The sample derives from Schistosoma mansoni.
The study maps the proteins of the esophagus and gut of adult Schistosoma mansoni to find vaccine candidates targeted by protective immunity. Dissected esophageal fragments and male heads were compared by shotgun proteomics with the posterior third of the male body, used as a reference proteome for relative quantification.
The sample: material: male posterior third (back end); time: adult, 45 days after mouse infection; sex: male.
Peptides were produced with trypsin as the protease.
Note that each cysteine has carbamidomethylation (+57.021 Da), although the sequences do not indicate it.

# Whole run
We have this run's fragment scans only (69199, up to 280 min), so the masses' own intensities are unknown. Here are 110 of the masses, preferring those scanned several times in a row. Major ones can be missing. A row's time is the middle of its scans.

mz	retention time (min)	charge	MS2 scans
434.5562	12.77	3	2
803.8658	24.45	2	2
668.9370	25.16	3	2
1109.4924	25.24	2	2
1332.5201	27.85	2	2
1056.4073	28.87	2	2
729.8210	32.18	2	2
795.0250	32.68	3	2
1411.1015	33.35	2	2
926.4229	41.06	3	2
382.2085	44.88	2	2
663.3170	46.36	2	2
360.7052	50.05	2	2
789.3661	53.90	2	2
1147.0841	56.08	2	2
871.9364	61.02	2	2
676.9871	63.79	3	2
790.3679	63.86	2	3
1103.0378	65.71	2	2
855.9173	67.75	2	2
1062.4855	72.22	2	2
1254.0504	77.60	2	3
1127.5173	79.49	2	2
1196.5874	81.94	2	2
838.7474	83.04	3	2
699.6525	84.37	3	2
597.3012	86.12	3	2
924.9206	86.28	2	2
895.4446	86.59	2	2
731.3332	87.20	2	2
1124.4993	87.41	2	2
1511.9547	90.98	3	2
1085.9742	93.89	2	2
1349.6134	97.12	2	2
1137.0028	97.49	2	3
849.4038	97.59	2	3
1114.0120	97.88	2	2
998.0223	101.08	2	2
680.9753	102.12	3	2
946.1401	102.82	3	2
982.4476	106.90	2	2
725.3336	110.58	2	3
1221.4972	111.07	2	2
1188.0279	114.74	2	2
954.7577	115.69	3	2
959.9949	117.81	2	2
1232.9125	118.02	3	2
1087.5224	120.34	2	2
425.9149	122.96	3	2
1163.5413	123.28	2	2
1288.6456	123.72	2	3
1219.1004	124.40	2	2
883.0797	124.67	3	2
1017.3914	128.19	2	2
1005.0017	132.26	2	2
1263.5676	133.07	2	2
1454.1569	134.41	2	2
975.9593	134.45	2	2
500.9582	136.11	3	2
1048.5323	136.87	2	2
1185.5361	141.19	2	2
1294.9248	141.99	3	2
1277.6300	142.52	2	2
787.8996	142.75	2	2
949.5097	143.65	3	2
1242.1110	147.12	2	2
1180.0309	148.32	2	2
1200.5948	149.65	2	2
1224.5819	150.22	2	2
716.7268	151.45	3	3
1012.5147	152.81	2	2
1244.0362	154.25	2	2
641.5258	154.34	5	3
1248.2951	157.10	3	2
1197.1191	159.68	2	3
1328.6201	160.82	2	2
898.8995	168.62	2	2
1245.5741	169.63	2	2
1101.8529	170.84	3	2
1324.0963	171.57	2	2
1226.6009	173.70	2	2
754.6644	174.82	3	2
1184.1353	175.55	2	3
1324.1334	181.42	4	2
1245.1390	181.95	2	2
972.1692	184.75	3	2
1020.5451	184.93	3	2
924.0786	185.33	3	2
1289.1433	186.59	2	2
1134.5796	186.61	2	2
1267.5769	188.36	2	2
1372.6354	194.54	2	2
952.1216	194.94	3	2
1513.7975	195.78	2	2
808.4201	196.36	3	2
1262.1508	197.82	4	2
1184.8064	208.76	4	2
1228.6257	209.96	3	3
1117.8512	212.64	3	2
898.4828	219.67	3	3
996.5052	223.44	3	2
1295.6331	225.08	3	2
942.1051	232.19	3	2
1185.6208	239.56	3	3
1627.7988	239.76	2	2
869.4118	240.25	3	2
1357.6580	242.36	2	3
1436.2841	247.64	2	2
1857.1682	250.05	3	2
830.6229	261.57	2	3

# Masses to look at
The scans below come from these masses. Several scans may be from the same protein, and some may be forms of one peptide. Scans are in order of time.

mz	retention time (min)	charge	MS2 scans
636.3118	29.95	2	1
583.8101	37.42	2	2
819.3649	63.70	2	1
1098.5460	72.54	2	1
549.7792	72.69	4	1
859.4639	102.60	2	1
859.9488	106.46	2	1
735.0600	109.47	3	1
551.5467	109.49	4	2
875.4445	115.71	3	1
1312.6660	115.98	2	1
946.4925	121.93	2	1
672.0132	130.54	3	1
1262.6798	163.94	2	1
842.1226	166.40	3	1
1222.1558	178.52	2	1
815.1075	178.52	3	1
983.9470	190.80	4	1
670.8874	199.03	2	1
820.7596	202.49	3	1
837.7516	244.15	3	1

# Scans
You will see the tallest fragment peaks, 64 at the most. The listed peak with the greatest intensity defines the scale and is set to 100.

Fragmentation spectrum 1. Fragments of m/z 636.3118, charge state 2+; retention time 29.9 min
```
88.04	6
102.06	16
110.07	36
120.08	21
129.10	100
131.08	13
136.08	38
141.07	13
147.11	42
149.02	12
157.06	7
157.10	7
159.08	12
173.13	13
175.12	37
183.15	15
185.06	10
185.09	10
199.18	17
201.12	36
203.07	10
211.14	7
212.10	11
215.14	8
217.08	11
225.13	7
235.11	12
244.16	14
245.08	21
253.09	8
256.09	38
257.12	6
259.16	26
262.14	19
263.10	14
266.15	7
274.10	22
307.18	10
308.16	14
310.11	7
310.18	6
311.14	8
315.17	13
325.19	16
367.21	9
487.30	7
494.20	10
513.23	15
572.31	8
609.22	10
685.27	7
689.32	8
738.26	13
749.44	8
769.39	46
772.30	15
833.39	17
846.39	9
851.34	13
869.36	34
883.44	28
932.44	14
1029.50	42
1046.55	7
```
Potential peptides:
1) NPLNPTNM(ox)AAGR (90%)
From: Golgi SNAP receptor complex member 1 (G4VTW5)
Peak identities:
769.39 y_8-CH4SO
175.12 y_1
883.44 y_9-CH4SO
833.39 y_8
325.19 b_3
308.16 b_3-NH3
212.10 b_2
307.18 b_3-H2O

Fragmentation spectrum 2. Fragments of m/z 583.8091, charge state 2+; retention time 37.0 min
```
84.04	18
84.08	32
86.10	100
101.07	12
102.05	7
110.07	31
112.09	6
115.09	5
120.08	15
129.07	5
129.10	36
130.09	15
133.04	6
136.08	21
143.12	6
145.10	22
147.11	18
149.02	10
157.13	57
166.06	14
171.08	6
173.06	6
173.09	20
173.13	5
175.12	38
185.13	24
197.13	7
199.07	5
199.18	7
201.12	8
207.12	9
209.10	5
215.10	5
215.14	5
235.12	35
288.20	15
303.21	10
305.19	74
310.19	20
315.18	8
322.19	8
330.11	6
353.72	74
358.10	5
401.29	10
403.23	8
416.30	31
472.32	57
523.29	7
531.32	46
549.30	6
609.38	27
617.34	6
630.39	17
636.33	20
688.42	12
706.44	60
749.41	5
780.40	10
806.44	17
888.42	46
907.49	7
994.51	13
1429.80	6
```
Potential peptides:
1) TASTGLSSLSSR (90%)
From: Golgi SNAP receptor complex member 1 (G4VTW5)
Peak identities:
86.10 immonium L/I
175.12 y_1
145.10 a_2
173.09 b_2
636.33 y_6
806.44 y_8
994.51 y_10
907.49 y_9
112.09 immonium R-NH3
549.30 y_5
749.41 y_7

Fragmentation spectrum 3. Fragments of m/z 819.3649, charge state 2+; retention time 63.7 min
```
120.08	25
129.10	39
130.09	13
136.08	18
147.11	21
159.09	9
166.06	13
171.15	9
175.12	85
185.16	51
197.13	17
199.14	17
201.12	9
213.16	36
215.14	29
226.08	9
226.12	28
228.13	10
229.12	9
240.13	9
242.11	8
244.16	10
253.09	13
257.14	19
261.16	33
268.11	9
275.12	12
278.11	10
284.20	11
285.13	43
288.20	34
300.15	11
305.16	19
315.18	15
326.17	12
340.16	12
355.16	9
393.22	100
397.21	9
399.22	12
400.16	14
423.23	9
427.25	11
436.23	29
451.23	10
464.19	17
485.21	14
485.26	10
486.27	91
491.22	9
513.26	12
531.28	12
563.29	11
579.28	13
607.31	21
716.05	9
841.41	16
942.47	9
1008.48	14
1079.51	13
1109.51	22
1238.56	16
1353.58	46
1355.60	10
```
Potential peptides:
1) FHDETSFNELNER (99%)
From: serine--tRNA ligase (G4VIZ9)
Peak identities:
175.12 y_1
1353.58 y_11
285.13 b_2
120.08 immonium F
1109.51 y_9
257.14 a_2
1238.56 y_10
1008.48 y_8
400.16 b_3
531.28 y_4

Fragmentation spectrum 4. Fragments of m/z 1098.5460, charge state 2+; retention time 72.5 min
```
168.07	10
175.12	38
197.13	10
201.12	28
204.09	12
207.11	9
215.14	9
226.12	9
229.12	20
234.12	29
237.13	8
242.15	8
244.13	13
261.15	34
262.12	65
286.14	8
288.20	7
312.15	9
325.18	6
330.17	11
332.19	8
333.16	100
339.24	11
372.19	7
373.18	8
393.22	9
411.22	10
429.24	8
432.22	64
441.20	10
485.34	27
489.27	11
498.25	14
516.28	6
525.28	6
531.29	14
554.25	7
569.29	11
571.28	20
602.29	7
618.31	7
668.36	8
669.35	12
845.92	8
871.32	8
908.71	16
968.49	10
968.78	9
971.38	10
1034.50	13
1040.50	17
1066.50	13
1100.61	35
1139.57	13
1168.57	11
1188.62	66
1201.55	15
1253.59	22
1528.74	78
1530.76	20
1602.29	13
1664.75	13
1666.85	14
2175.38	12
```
Potential peptides:
1) NFAVVHPVEDKNDLEVENK (99%)
From: serine--tRNA ligase (G4VIZ9)
Peak identities:
333.16 b_3
1528.74 y_13
262.12 b_2
432.22 b_4
261.15 y_2
234.12 a_2
201.12 internal-VE-CO
229.12 internal-VE
531.29 b_5
244.13 y_2-NH3
569.29 internal-PVEDK
489.27 y_4
197.13 internal-PV
441.20 internal-PVED
668.36 b_6
237.13 internal-VH
618.31 y_5
372.19 y_3-H2O

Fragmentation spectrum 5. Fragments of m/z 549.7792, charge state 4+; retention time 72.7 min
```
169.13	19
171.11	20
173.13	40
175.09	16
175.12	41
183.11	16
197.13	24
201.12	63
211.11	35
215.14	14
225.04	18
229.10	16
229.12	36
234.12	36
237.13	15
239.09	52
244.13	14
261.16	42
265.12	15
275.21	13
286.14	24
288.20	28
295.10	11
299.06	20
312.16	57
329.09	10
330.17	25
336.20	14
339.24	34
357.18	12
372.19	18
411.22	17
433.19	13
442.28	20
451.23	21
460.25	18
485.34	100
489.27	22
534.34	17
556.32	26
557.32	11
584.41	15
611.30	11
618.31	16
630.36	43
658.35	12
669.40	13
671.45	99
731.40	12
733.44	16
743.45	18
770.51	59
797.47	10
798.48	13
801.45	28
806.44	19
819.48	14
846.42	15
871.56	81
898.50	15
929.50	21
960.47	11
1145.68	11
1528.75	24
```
Same neutral mass as scan 4, in a different charge state and at about the same time. The peaks in common include that scan's y_2, y_4, y_5 and y_13.
Potential peptides:
1) NFAVVHPVEDKNDLEVENK (90%)
From: serine--tRNA ligase (G4VIZ9)
Peak identities:
261.16 y_2
234.12 a_2
1528.75 y_13
489.27 y_4
372.19 y_3-H2O
618.31 y_5
846.42 y_7
244.13 y_2-NH3
731.40 y_6
960.47 y_8

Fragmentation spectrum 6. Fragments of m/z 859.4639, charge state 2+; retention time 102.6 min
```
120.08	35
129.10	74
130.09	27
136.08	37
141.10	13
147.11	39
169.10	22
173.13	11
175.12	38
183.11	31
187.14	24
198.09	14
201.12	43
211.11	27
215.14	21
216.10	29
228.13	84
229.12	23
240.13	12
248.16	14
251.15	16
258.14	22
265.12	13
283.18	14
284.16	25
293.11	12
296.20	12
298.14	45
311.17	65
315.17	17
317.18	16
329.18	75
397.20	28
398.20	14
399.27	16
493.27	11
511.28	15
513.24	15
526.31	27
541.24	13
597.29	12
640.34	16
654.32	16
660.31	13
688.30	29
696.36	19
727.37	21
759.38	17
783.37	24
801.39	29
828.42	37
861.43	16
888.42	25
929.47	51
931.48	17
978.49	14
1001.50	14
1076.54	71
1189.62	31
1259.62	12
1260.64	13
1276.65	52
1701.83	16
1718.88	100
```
Potential peptides:
1) LNTLSLFTTSNHIEK (90%)
From: serine--tRNA ligase (G4VIZ9)
Peak identities:
228.13 b_2
329.18 b_3
129.10 y_1-H2O
1076.54 y_9
311.17 b_3-H2O
1276.65 y_11
929.47 y_8
201.12 internal-LS
147.11 y_1
828.42 y_7
120.08 immonium F
1189.62 y_10
183.11 internal-LS-H2O
216.10 internal-NT
130.09 y_1-NH3
211.11 b_2-NH3
187.14 internal-TL-CO
258.14 y_2-H2O
215.14 internal-TL
727.37 y_6
640.34 y_5
251.15 internal-HI
511.28 b_5-H2O
198.09 internal-NT-H2O
1259.62 y_11-NH3
173.13 internal-LS-CO

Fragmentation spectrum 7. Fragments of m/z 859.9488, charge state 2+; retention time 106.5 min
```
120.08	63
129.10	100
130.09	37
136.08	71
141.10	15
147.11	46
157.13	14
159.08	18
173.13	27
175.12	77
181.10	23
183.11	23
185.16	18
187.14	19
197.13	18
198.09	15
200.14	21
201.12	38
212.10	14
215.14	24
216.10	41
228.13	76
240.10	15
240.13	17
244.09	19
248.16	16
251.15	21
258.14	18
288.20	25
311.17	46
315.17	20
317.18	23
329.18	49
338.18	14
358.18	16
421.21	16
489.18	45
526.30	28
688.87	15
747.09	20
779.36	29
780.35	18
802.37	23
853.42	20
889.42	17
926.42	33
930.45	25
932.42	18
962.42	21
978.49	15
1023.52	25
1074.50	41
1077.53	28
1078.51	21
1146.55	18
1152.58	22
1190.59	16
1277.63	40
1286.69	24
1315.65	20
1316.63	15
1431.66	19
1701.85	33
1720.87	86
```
Relative to scan 6, this peptide measures about 0.97 Da heavier. The peaks in common include that scan's b_2, b_3 and y_1. Shifted by that mass: scan 6's y_8 to 930.45, y_10 to 1190.59, y_11 to 1277.63.
Potential peptides:
1) LNTLSLFTTSN(deam)HIEK (95%)
From: serine--tRNA ligase (G4VIZ9)
Peak identities:
129.10 y_1-H2O
228.13 b_2
120.08 immonium F
329.18 b_3
147.11 y_1
311.17 b_3-H2O
1277.63 y_11
130.09 y_1-NH3
526.30 y_4
930.45 y_8
200.14 a_2
258.14 y_2-H2O
1190.59 y_10

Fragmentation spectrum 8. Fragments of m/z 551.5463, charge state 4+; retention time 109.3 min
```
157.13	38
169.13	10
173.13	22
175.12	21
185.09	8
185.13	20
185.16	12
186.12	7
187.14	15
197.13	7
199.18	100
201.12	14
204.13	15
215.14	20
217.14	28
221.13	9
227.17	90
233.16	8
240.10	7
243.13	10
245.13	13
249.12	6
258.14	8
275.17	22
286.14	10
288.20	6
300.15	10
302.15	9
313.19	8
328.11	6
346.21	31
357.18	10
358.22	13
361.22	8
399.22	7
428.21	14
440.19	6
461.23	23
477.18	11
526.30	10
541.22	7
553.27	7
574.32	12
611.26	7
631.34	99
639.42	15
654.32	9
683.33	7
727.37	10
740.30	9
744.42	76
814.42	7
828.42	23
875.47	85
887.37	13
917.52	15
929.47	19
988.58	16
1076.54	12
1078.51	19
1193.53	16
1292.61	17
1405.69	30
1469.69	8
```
Against scan 6, this peptide measures about 485.24 Da heavier. Recurring here: scan 6's y_6, y_7, y_8 and y_9. Shifted by that mass: scan 6's b_3 to 814.42 (b_7 here).
Potential peptides:
1) IEDKLNTLSLFTTSNHIEK (90%)
From: serine--tRNA ligase (G4VIZ9)
Peak identities:
828.42 y_7
215.14 a_2
929.47 y_8
1076.54 y_9
526.30 y_4
727.37 y_6
243.13 b_2
258.14 y_2-H2O
814.42 b_7
Another precursor seems to contribute: ILMIGLDAAGK/2 at m/z 551.32, with y_2 204.13, b_2 227.17, y_3 275.17, y_4 346.21, b_3 358.22, y_5 461.23, y_6 574.32, y_7 631.34, y_8 744.42, y_9 875.47

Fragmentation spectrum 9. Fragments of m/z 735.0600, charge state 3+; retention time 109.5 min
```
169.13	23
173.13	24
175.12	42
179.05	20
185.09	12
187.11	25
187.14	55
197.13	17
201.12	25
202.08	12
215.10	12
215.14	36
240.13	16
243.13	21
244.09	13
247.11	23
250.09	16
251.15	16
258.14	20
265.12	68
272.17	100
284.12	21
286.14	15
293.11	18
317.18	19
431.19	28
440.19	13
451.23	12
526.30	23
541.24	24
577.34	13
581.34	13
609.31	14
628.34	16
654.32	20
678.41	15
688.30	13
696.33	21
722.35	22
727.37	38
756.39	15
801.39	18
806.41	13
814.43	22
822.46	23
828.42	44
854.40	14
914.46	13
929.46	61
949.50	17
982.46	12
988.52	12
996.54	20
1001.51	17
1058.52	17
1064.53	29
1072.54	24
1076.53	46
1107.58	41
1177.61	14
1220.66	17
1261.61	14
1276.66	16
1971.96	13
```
The same neutral mass as scan 8, in a different charge state and at about the same time. Shared peaks include scan 8's b_2, b_7, y_4, y_6, y_7, y_8 and y_9.
Potential peptides:
1) IEDKLNTLSLFTTSNHIEK (90%)
From: serine--tRNA ligase (G4VIZ9)
Peak identities:
929.46 y_8
1076.53 y_9
828.42 y_7
727.37 y_6
215.14 a_2
526.30 y_4
814.43 b_7
243.13 b_2
258.14 y_2-H2O
996.54 b_9-H2O
1058.52 y_9-H2O
1276.66 y_11
440.19 internal-TSNH

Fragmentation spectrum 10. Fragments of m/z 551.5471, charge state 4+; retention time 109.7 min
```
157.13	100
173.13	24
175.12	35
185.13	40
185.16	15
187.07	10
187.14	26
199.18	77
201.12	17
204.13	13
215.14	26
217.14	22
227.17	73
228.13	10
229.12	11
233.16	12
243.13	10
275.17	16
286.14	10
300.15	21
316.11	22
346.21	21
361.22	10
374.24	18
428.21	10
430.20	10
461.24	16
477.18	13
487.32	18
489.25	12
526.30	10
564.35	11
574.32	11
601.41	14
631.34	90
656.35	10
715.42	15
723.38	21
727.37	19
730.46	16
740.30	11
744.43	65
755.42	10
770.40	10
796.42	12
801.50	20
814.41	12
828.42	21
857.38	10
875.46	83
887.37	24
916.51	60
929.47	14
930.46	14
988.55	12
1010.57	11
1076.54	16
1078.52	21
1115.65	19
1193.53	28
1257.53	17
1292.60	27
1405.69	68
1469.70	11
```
Same neutral mass as scan 9, in a different charge state and at about the same time. Recurring here: scan 9's b_2, y_4, y_6, y_7, y_8 and y_9.
Potential peptides:
1) IEDKLNTLSLFTTSNHIEK (90%)
From: serine--tRNA ligase (G4VIZ9)
Peak identities:
215.14 a_2
828.42 y_7
727.37 y_6
1076.54 y_9
929.47 y_8
796.42 b_7-H2O
243.13 b_2
526.30 y_4

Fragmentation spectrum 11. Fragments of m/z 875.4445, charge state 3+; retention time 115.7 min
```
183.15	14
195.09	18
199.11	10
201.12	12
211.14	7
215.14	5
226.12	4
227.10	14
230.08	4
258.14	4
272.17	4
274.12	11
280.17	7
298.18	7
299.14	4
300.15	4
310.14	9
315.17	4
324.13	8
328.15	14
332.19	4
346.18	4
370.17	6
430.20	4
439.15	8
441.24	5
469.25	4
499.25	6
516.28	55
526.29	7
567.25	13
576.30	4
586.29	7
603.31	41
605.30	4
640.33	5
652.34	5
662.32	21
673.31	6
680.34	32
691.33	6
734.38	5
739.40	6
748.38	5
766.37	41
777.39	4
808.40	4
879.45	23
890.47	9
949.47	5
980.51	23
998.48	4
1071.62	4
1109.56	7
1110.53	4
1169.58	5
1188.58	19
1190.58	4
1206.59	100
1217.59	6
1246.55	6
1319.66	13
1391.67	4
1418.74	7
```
Potential peptides:
1) GHEDKIPISIDNVPETIYSPSNAK (99%)
From: serine--tRNA ligase (G4VIZ9)
Peak identities:
1206.59 y_11
516.28 y_5
603.31 y_6
766.37 y_7
680.34 b_6
879.45 y_8
980.51 y_9
662.32 b_6-H2O
1188.58 b_11-NH3
195.09 b_2
328.15 internal-PET
183.15 internal-IP-CO
227.10 internal-PE
567.25 b_5
1319.66 b_12
201.12 y_2-NH3
199.11 internal-PE-CO
310.14 internal-PET-H2O
890.47 b_8
324.13 b_3
439.15 b_4
526.29 internal-PISID
586.29 y_6-NH3
211.14 internal-IP
1418.74 b_13
298.18 internal-PIS
280.17 internal-PIS-H2O
1109.56 y_10
370.17 internal-PSNA
499.25 y_5-NH3
691.33 internal-PETIYS
640.33 internal-PISIDN
652.34 a_6
215.14 internal-TI
748.38 y_7-H2O
332.19 y_3
230.08 internal-DN
299.14 internal-PSN
315.17 y_3-NH3
430.20 internal-SIDN
777.39 b_7

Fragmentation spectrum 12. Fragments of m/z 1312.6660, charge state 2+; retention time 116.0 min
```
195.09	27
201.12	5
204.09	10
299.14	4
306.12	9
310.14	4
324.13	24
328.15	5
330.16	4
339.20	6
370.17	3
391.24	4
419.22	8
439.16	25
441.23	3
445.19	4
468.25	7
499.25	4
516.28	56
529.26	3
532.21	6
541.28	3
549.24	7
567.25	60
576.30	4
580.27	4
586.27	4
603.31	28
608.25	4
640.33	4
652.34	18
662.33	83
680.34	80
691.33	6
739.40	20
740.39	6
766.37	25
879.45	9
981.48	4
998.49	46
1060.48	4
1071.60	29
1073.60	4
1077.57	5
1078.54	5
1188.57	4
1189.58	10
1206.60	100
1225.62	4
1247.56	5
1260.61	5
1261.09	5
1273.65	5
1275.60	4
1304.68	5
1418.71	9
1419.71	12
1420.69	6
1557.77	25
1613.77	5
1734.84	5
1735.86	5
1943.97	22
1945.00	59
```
The same neutral mass as scan 11, at another charge and at about the same time. Recurring here: scan 11's b_4, b_5, b_6, y_5, y_6, y_7, y_8 and y_11.
Potential peptides:
1) GHEDKIPISIDNVPETIYSPSNAK (99%)
From: serine--tRNA ligase (G4VIZ9)
Peak identities:
1206.60 y_11
662.33 b_6-H2O
680.34 b_6
567.25 b_5
1945.00 y_18
516.28 y_5
603.31 y_6
195.09 b_2
766.37 y_7
439.16 b_4
324.13 b_3
652.34 a_6
1419.71 y_13
1189.58 y_11-NH3
306.12 b_3-H2O
879.45 y_8
419.22 y_4
549.24 b_5-H2O
691.33 internal-PETIYS
1734.84 y_16
328.15 internal-PET
201.12 y_2-NH3
499.25 y_5-NH3
640.33 internal-PISIDN
299.14 internal-PSN
310.14 internal-PET-H2O
370.17 internal-PSNA
441.23 internal-PETI

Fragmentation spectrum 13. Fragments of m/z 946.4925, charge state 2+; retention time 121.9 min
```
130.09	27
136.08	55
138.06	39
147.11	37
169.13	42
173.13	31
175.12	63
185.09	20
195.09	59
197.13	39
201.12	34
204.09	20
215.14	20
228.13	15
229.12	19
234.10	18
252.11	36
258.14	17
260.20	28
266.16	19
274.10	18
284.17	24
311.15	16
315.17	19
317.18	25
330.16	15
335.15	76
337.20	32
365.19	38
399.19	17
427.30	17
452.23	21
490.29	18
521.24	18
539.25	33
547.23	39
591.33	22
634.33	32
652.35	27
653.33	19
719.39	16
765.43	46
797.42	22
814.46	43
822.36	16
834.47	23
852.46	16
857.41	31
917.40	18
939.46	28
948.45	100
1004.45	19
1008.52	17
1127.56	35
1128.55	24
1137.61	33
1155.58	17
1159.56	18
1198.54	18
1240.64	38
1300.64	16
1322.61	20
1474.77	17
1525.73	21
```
Potential peptides:
1) HGGISSILSSSFQTTELK (99%)
From: Serpin, putative (A0A3Q0KQJ9)
Peak identities:
195.09 b_2
765.43 b_8
365.19 b_4
1240.64 y_11
147.11 y_1
252.11 b_3
1127.56 y_10
539.25 b_6
634.33 b_7-H2O
337.20 a_4
260.20 y_2
652.35 b_7
130.09 y_1-NH3
591.33 y_5
452.23 b_5
315.17 internal-GGIS
521.24 b_6-H2O
490.29 y_4
234.10 b_3-H2O
1155.58 b_12-H2O
1008.52 b_11-H2O
258.14 internal-GIS
719.39 y_6
852.46 b_9
228.13 internal-GGI

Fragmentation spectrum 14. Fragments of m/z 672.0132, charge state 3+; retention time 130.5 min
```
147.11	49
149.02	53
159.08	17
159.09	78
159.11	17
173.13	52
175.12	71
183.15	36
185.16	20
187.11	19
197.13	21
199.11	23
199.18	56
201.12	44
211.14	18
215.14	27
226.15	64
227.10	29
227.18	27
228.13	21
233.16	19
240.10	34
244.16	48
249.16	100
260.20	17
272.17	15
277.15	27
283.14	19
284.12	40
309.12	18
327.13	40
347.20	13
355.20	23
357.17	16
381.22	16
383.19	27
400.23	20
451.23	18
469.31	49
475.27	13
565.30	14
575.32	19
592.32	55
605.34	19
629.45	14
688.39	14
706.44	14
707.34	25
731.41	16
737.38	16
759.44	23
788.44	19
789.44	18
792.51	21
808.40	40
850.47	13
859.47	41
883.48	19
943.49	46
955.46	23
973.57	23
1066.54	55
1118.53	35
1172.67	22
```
Potential peptides:
1) SHVGLTPTEADFALLDTAR (90%)
From: FERM domain-containing protein (A0A5K4F1E6)
Peak identities:
175.12 y_1
759.44 y_7
575.32 y_5
688.39 y_6
347.20 y_3

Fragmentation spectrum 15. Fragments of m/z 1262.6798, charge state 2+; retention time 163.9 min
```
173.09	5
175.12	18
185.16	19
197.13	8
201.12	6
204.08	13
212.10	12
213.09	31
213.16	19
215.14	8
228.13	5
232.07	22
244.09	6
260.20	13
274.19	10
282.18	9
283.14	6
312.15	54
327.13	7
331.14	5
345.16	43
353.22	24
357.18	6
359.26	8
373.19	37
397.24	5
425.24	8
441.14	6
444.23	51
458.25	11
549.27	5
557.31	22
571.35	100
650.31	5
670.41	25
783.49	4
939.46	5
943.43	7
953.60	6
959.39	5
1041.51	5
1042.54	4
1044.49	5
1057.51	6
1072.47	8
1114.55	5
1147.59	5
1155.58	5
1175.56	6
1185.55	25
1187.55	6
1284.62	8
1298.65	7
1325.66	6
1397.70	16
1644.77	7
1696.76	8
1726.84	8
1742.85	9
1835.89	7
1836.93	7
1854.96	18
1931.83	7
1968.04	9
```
Potential peptides:
1) VICAILENYQTEHGIIVPDVLK (90%)
From: serine--tRNA ligase (G4VIZ9)
Peak identities:
571.35 y_5
312.15 internal-VPD
444.23 b_4
345.16 internal-ICA
373.19 b_3
213.09 internal-PD
670.41 y_6
232.07 internal-CA
557.31 b_5
213.16 b_2
185.16 a_2
1854.96 b_16
260.20 y_2
458.25 internal-ICAI
1968.04 y_17
197.13 internal-VP
425.24 internal-IVPD
359.26 y_3
1836.93 b_16-H2O
953.60 y_9
357.18 internal-LEN
244.09 internal-EN
1147.59 y_20-H2O 2+
783.49 y_7

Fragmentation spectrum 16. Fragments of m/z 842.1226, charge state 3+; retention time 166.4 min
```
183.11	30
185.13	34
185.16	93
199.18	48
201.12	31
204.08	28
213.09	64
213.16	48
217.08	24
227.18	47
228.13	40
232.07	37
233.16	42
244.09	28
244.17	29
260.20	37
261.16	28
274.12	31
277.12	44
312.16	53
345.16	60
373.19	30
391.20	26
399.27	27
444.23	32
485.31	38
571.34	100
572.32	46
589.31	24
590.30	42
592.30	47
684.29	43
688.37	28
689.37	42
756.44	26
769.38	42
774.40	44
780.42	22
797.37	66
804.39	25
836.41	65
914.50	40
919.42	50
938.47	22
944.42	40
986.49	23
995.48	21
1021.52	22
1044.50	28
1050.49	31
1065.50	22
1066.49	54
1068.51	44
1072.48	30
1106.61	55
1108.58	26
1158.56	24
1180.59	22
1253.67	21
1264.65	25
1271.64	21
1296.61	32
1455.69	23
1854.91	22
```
Same neutral mass as scan 15, at another charge, but 2 min later. Shared peaks include that scan's b_2, b_3, b_4, y_2 and y_5.
Potential peptides:
1) VICAILENYQTEHGIIVPDVLK (90%)
From: serine--tRNA ligase (G4VIZ9)
Peak identities:
571.34 y_5
185.16 a_2
213.16 b_2
260.20 y_2
444.23 b_4
373.19 b_3
1854.91 b_16

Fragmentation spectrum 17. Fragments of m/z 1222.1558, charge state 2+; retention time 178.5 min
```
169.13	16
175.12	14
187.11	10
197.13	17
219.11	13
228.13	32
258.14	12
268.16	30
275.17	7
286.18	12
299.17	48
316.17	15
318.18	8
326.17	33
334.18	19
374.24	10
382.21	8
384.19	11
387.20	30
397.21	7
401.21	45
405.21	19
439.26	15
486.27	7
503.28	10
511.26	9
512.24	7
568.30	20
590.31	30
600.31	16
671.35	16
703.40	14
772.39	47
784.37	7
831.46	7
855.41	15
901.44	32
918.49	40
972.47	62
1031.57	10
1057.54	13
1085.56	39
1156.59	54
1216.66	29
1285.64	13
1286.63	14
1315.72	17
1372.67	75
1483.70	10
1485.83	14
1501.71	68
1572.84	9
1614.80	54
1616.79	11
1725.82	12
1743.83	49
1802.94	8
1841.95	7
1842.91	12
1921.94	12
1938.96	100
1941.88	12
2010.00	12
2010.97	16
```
Potential peptides:
1) INALTGATESGLVNAISQISEVQK (99%)
From: serine--tRNA ligase (G4VIZ9)
Peak identities:
1156.59 y_23-H2O 2+
299.17 b_3
918.49 y_8
228.13 b_2
590.31 y_5
268.16 internal-ALT-H2O
1216.66 y_11
1315.72 y_12
703.40 y_6
1485.83 y_14
286.18 internal-ALT
258.14 y_2-NH3
1031.57 y_9
374.24 y_3
503.28 y_4
1572.84 y_15
1802.94 y_17
831.46 y_7
275.17 y_2

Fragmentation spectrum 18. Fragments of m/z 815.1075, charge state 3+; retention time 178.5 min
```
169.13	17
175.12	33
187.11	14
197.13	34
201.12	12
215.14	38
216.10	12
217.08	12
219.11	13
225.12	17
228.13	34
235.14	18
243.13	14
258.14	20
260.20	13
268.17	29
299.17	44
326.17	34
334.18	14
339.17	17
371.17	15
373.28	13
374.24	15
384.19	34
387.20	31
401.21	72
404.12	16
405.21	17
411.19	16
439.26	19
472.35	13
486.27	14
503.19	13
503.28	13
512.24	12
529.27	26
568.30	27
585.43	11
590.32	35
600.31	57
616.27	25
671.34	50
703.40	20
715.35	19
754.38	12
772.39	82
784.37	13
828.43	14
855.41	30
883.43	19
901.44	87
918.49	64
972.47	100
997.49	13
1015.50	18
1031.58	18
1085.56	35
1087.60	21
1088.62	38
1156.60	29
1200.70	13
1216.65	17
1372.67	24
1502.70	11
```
The same neutral mass as scan 17, in a different charge state and at about the same time. Recurring here: scan 17's b_3, y_3, y_4, y_5, y_6, y_8, y_9 and y_11.
Potential peptides:
1) INALTGATESGLVNAISQISEVQK (90%)
From: serine--tRNA ligase (G4VIZ9)
Peak identities:
918.49 y_8
600.31 y_11-NH3 2+
299.17 b_3
590.32 y_5
228.13 b_2
1156.60 y_23-H2O 2+
258.14 y_2-NH3
703.40 y_6
1015.50 b_11
1031.58 y_9
1216.65 y_11
374.24 y_3
997.49 b_11-H2O
503.28 y_4

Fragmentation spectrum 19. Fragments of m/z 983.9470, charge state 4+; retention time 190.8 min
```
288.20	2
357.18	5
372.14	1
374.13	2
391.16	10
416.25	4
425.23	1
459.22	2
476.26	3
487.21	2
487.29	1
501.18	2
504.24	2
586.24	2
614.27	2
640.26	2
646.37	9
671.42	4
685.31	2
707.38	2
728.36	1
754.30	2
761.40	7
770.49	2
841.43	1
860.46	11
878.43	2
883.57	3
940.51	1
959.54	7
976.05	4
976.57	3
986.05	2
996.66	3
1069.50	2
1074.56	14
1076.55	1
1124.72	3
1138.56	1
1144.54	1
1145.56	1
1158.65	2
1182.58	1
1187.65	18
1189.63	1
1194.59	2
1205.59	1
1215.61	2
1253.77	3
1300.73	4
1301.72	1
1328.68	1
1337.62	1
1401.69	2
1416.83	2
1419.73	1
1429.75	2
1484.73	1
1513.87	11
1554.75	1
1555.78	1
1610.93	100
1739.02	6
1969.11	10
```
Potential peptides:
1) VEQFCITSPHDNLSWEMFDHMISNAEAFHQALK (60%)
From: serine--tRNA ligase (G4VIZ9), if the peptide is right
Peak identities:
357.18 b_3
504.24 b_4
487.21 b_4-NH3
1215.61 y_11
1328.68 y_12

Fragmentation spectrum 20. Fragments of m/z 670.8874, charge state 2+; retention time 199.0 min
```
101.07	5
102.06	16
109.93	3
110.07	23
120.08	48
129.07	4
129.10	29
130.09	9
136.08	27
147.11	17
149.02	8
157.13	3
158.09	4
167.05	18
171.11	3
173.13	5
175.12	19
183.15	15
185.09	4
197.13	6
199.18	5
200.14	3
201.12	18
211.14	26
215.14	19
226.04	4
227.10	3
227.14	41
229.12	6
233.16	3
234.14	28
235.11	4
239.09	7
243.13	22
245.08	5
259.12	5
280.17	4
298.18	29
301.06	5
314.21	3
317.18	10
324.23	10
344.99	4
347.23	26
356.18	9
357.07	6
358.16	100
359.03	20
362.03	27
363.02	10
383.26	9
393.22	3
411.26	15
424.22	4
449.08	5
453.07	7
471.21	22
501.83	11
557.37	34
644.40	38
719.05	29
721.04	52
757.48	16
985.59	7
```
Potential peptides:
1) (ac)-ALEDLISPIISK (99%)
From: Mannose-P-dolichol utilization defect 1 protein homolog (A0A3Q0KQK4)
Peak identities:
358.16 internal-LED
227.14 b_2
644.40 y_6
557.37 y_5
129.10 y_1-H2O
298.18 internal-ISP
234.14 y_2
347.23 y_3
471.21 b_4
147.11 y_1
757.48 y_7
102.06 immonium E
411.26 internal-LISP
324.23 internal-PII
356.18 b_3
130.09 y_1-NH3
985.59 y_9
280.17 internal-ISP-H2O

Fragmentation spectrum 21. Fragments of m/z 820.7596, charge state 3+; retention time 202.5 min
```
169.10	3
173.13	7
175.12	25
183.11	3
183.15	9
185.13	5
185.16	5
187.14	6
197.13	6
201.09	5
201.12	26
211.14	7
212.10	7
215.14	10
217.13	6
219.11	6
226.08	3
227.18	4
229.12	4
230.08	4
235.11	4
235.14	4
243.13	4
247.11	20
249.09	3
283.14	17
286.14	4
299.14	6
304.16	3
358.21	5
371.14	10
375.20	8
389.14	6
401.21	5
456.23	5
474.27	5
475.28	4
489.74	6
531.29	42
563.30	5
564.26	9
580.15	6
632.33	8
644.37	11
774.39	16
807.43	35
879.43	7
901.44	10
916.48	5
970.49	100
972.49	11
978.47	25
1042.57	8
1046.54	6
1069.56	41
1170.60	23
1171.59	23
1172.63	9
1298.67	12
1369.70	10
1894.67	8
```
Potential peptides:
1) VM(ox)VM(ox)APLFGIAQTVYYLGVAER (99%)
From: Mitochondrial glutamate carrier 2 (G4VK90)
Peak identities:
970.49 y_8
531.29 y_5
1069.56 y_9
807.43 y_7
201.12 internal-TV
175.12 y_1
978.47 b_9
1170.60 y_10
247.11 b_2
774.39 b_7
1298.67 y_11
644.37 y_6
1369.70 y_12
564.26 b_5
183.15 internal-PL-CO
375.20 y_3
211.14 internal-PL
173.13 internal-TV-CO
219.11 a_2
474.27 y_4
358.21 internal-PLF
201.09 internal-AE
185.13 internal-IA
304.16 y_2
183.11 b_2-CH4SO
169.10 internal-AP

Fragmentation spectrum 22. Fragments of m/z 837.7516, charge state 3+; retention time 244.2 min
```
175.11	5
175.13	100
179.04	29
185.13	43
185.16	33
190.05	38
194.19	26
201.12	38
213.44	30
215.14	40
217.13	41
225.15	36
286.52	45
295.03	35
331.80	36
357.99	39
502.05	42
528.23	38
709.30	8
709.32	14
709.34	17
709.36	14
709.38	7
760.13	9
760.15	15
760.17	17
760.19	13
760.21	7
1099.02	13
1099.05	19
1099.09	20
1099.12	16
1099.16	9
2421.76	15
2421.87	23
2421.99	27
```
Potential peptides: unassigned

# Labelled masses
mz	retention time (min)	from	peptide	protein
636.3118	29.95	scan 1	NPLNPTNM(ox)AAGR	Golgi SNAP receptor complex member 1 (G4VTW5)
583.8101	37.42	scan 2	TASTGLSSLSSR	Golgi SNAP receptor complex member 1 (G4VTW5)
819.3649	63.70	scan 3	FHDETSFNELNER	serine--tRNA ligase (G4VIZ9)
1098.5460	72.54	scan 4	NFAVVHPVEDKNDLEVENK	serine--tRNA ligase (G4VIZ9)
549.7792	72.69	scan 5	NFAVVHPVEDKNDLEVENK	serine--tRNA ligase (G4VIZ9)
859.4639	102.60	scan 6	LNTLSLFTTSNHIEK	serine--tRNA ligase (G4VIZ9)
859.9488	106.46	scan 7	LNTLSLFTTSN(deam)HIEK	serine--tRNA ligase (G4VIZ9)
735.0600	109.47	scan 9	IEDKLNTLSLFTTSNHIEK	serine--tRNA ligase (G4VIZ9)
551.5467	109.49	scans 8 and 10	IEDKLNTLSLFTTSNHIEK	serine--tRNA ligase (G4VIZ9)
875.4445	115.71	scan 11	GHEDKIPISIDNVPETIYSPSNAK	serine--tRNA ligase (G4VIZ9)
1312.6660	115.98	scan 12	GHEDKIPISIDNVPETIYSPSNAK	serine--tRNA ligase (G4VIZ9)
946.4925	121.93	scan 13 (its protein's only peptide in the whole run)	HGGISSILSSSFQTTELK	Serpin, putative (A0A3Q0KQJ9) (rests on one peptide)
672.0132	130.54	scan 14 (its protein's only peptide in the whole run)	SHVGLTPTEADFALLDTAR	FERM domain-containing protein (A0A5K4F1E6) (rests on one peptide)
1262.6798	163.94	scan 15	VICAILENYQTEHGIIVPDVLK	serine--tRNA ligase (G4VIZ9)
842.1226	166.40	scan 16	VICAILENYQTEHGIIVPDVLK	serine--tRNA ligase (G4VIZ9)
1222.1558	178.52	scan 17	INALTGATESGLVNAISQISEVQK	serine--tRNA ligase (G4VIZ9)
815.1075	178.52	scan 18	INALTGATESGLVNAISQISEVQK	serine--tRNA ligase (G4VIZ9)
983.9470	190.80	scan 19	VEQFCITSPHDNLSWEMFDHMISNAEAFHQALK (uncertain)	serine--tRNA ligase (G4VIZ9), if the peptide is right
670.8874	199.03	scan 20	(ac)-ALEDLISPIISK	Mannose-P-dolichol utilization defect 1 protein homolog (A0A3Q0KQK4)
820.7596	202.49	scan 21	VM(ox)VM(ox)APLFGIAQTVYYLGVAER	Mitochondrial glutamate carrier 2 (G4VK90)
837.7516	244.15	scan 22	unknown	-

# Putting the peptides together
- Scans 1 and 2: 2 peptides of Golgi SNAP receptor complex member 1 (G4VTW5). These scans cover residues 109-120 and 243-254 of its 293 residues.
- Scans 3, 4, 5, 6, 7, 8, 9, 10, 11, 12, 15, 16, 17 and 18: 7 peptides of serine--tRNA ligase (G4VIZ9). These scans cover residues 445-466, 481-541, 543-561 and 567-585 of its 619 residues. Scan 19 may belong here too.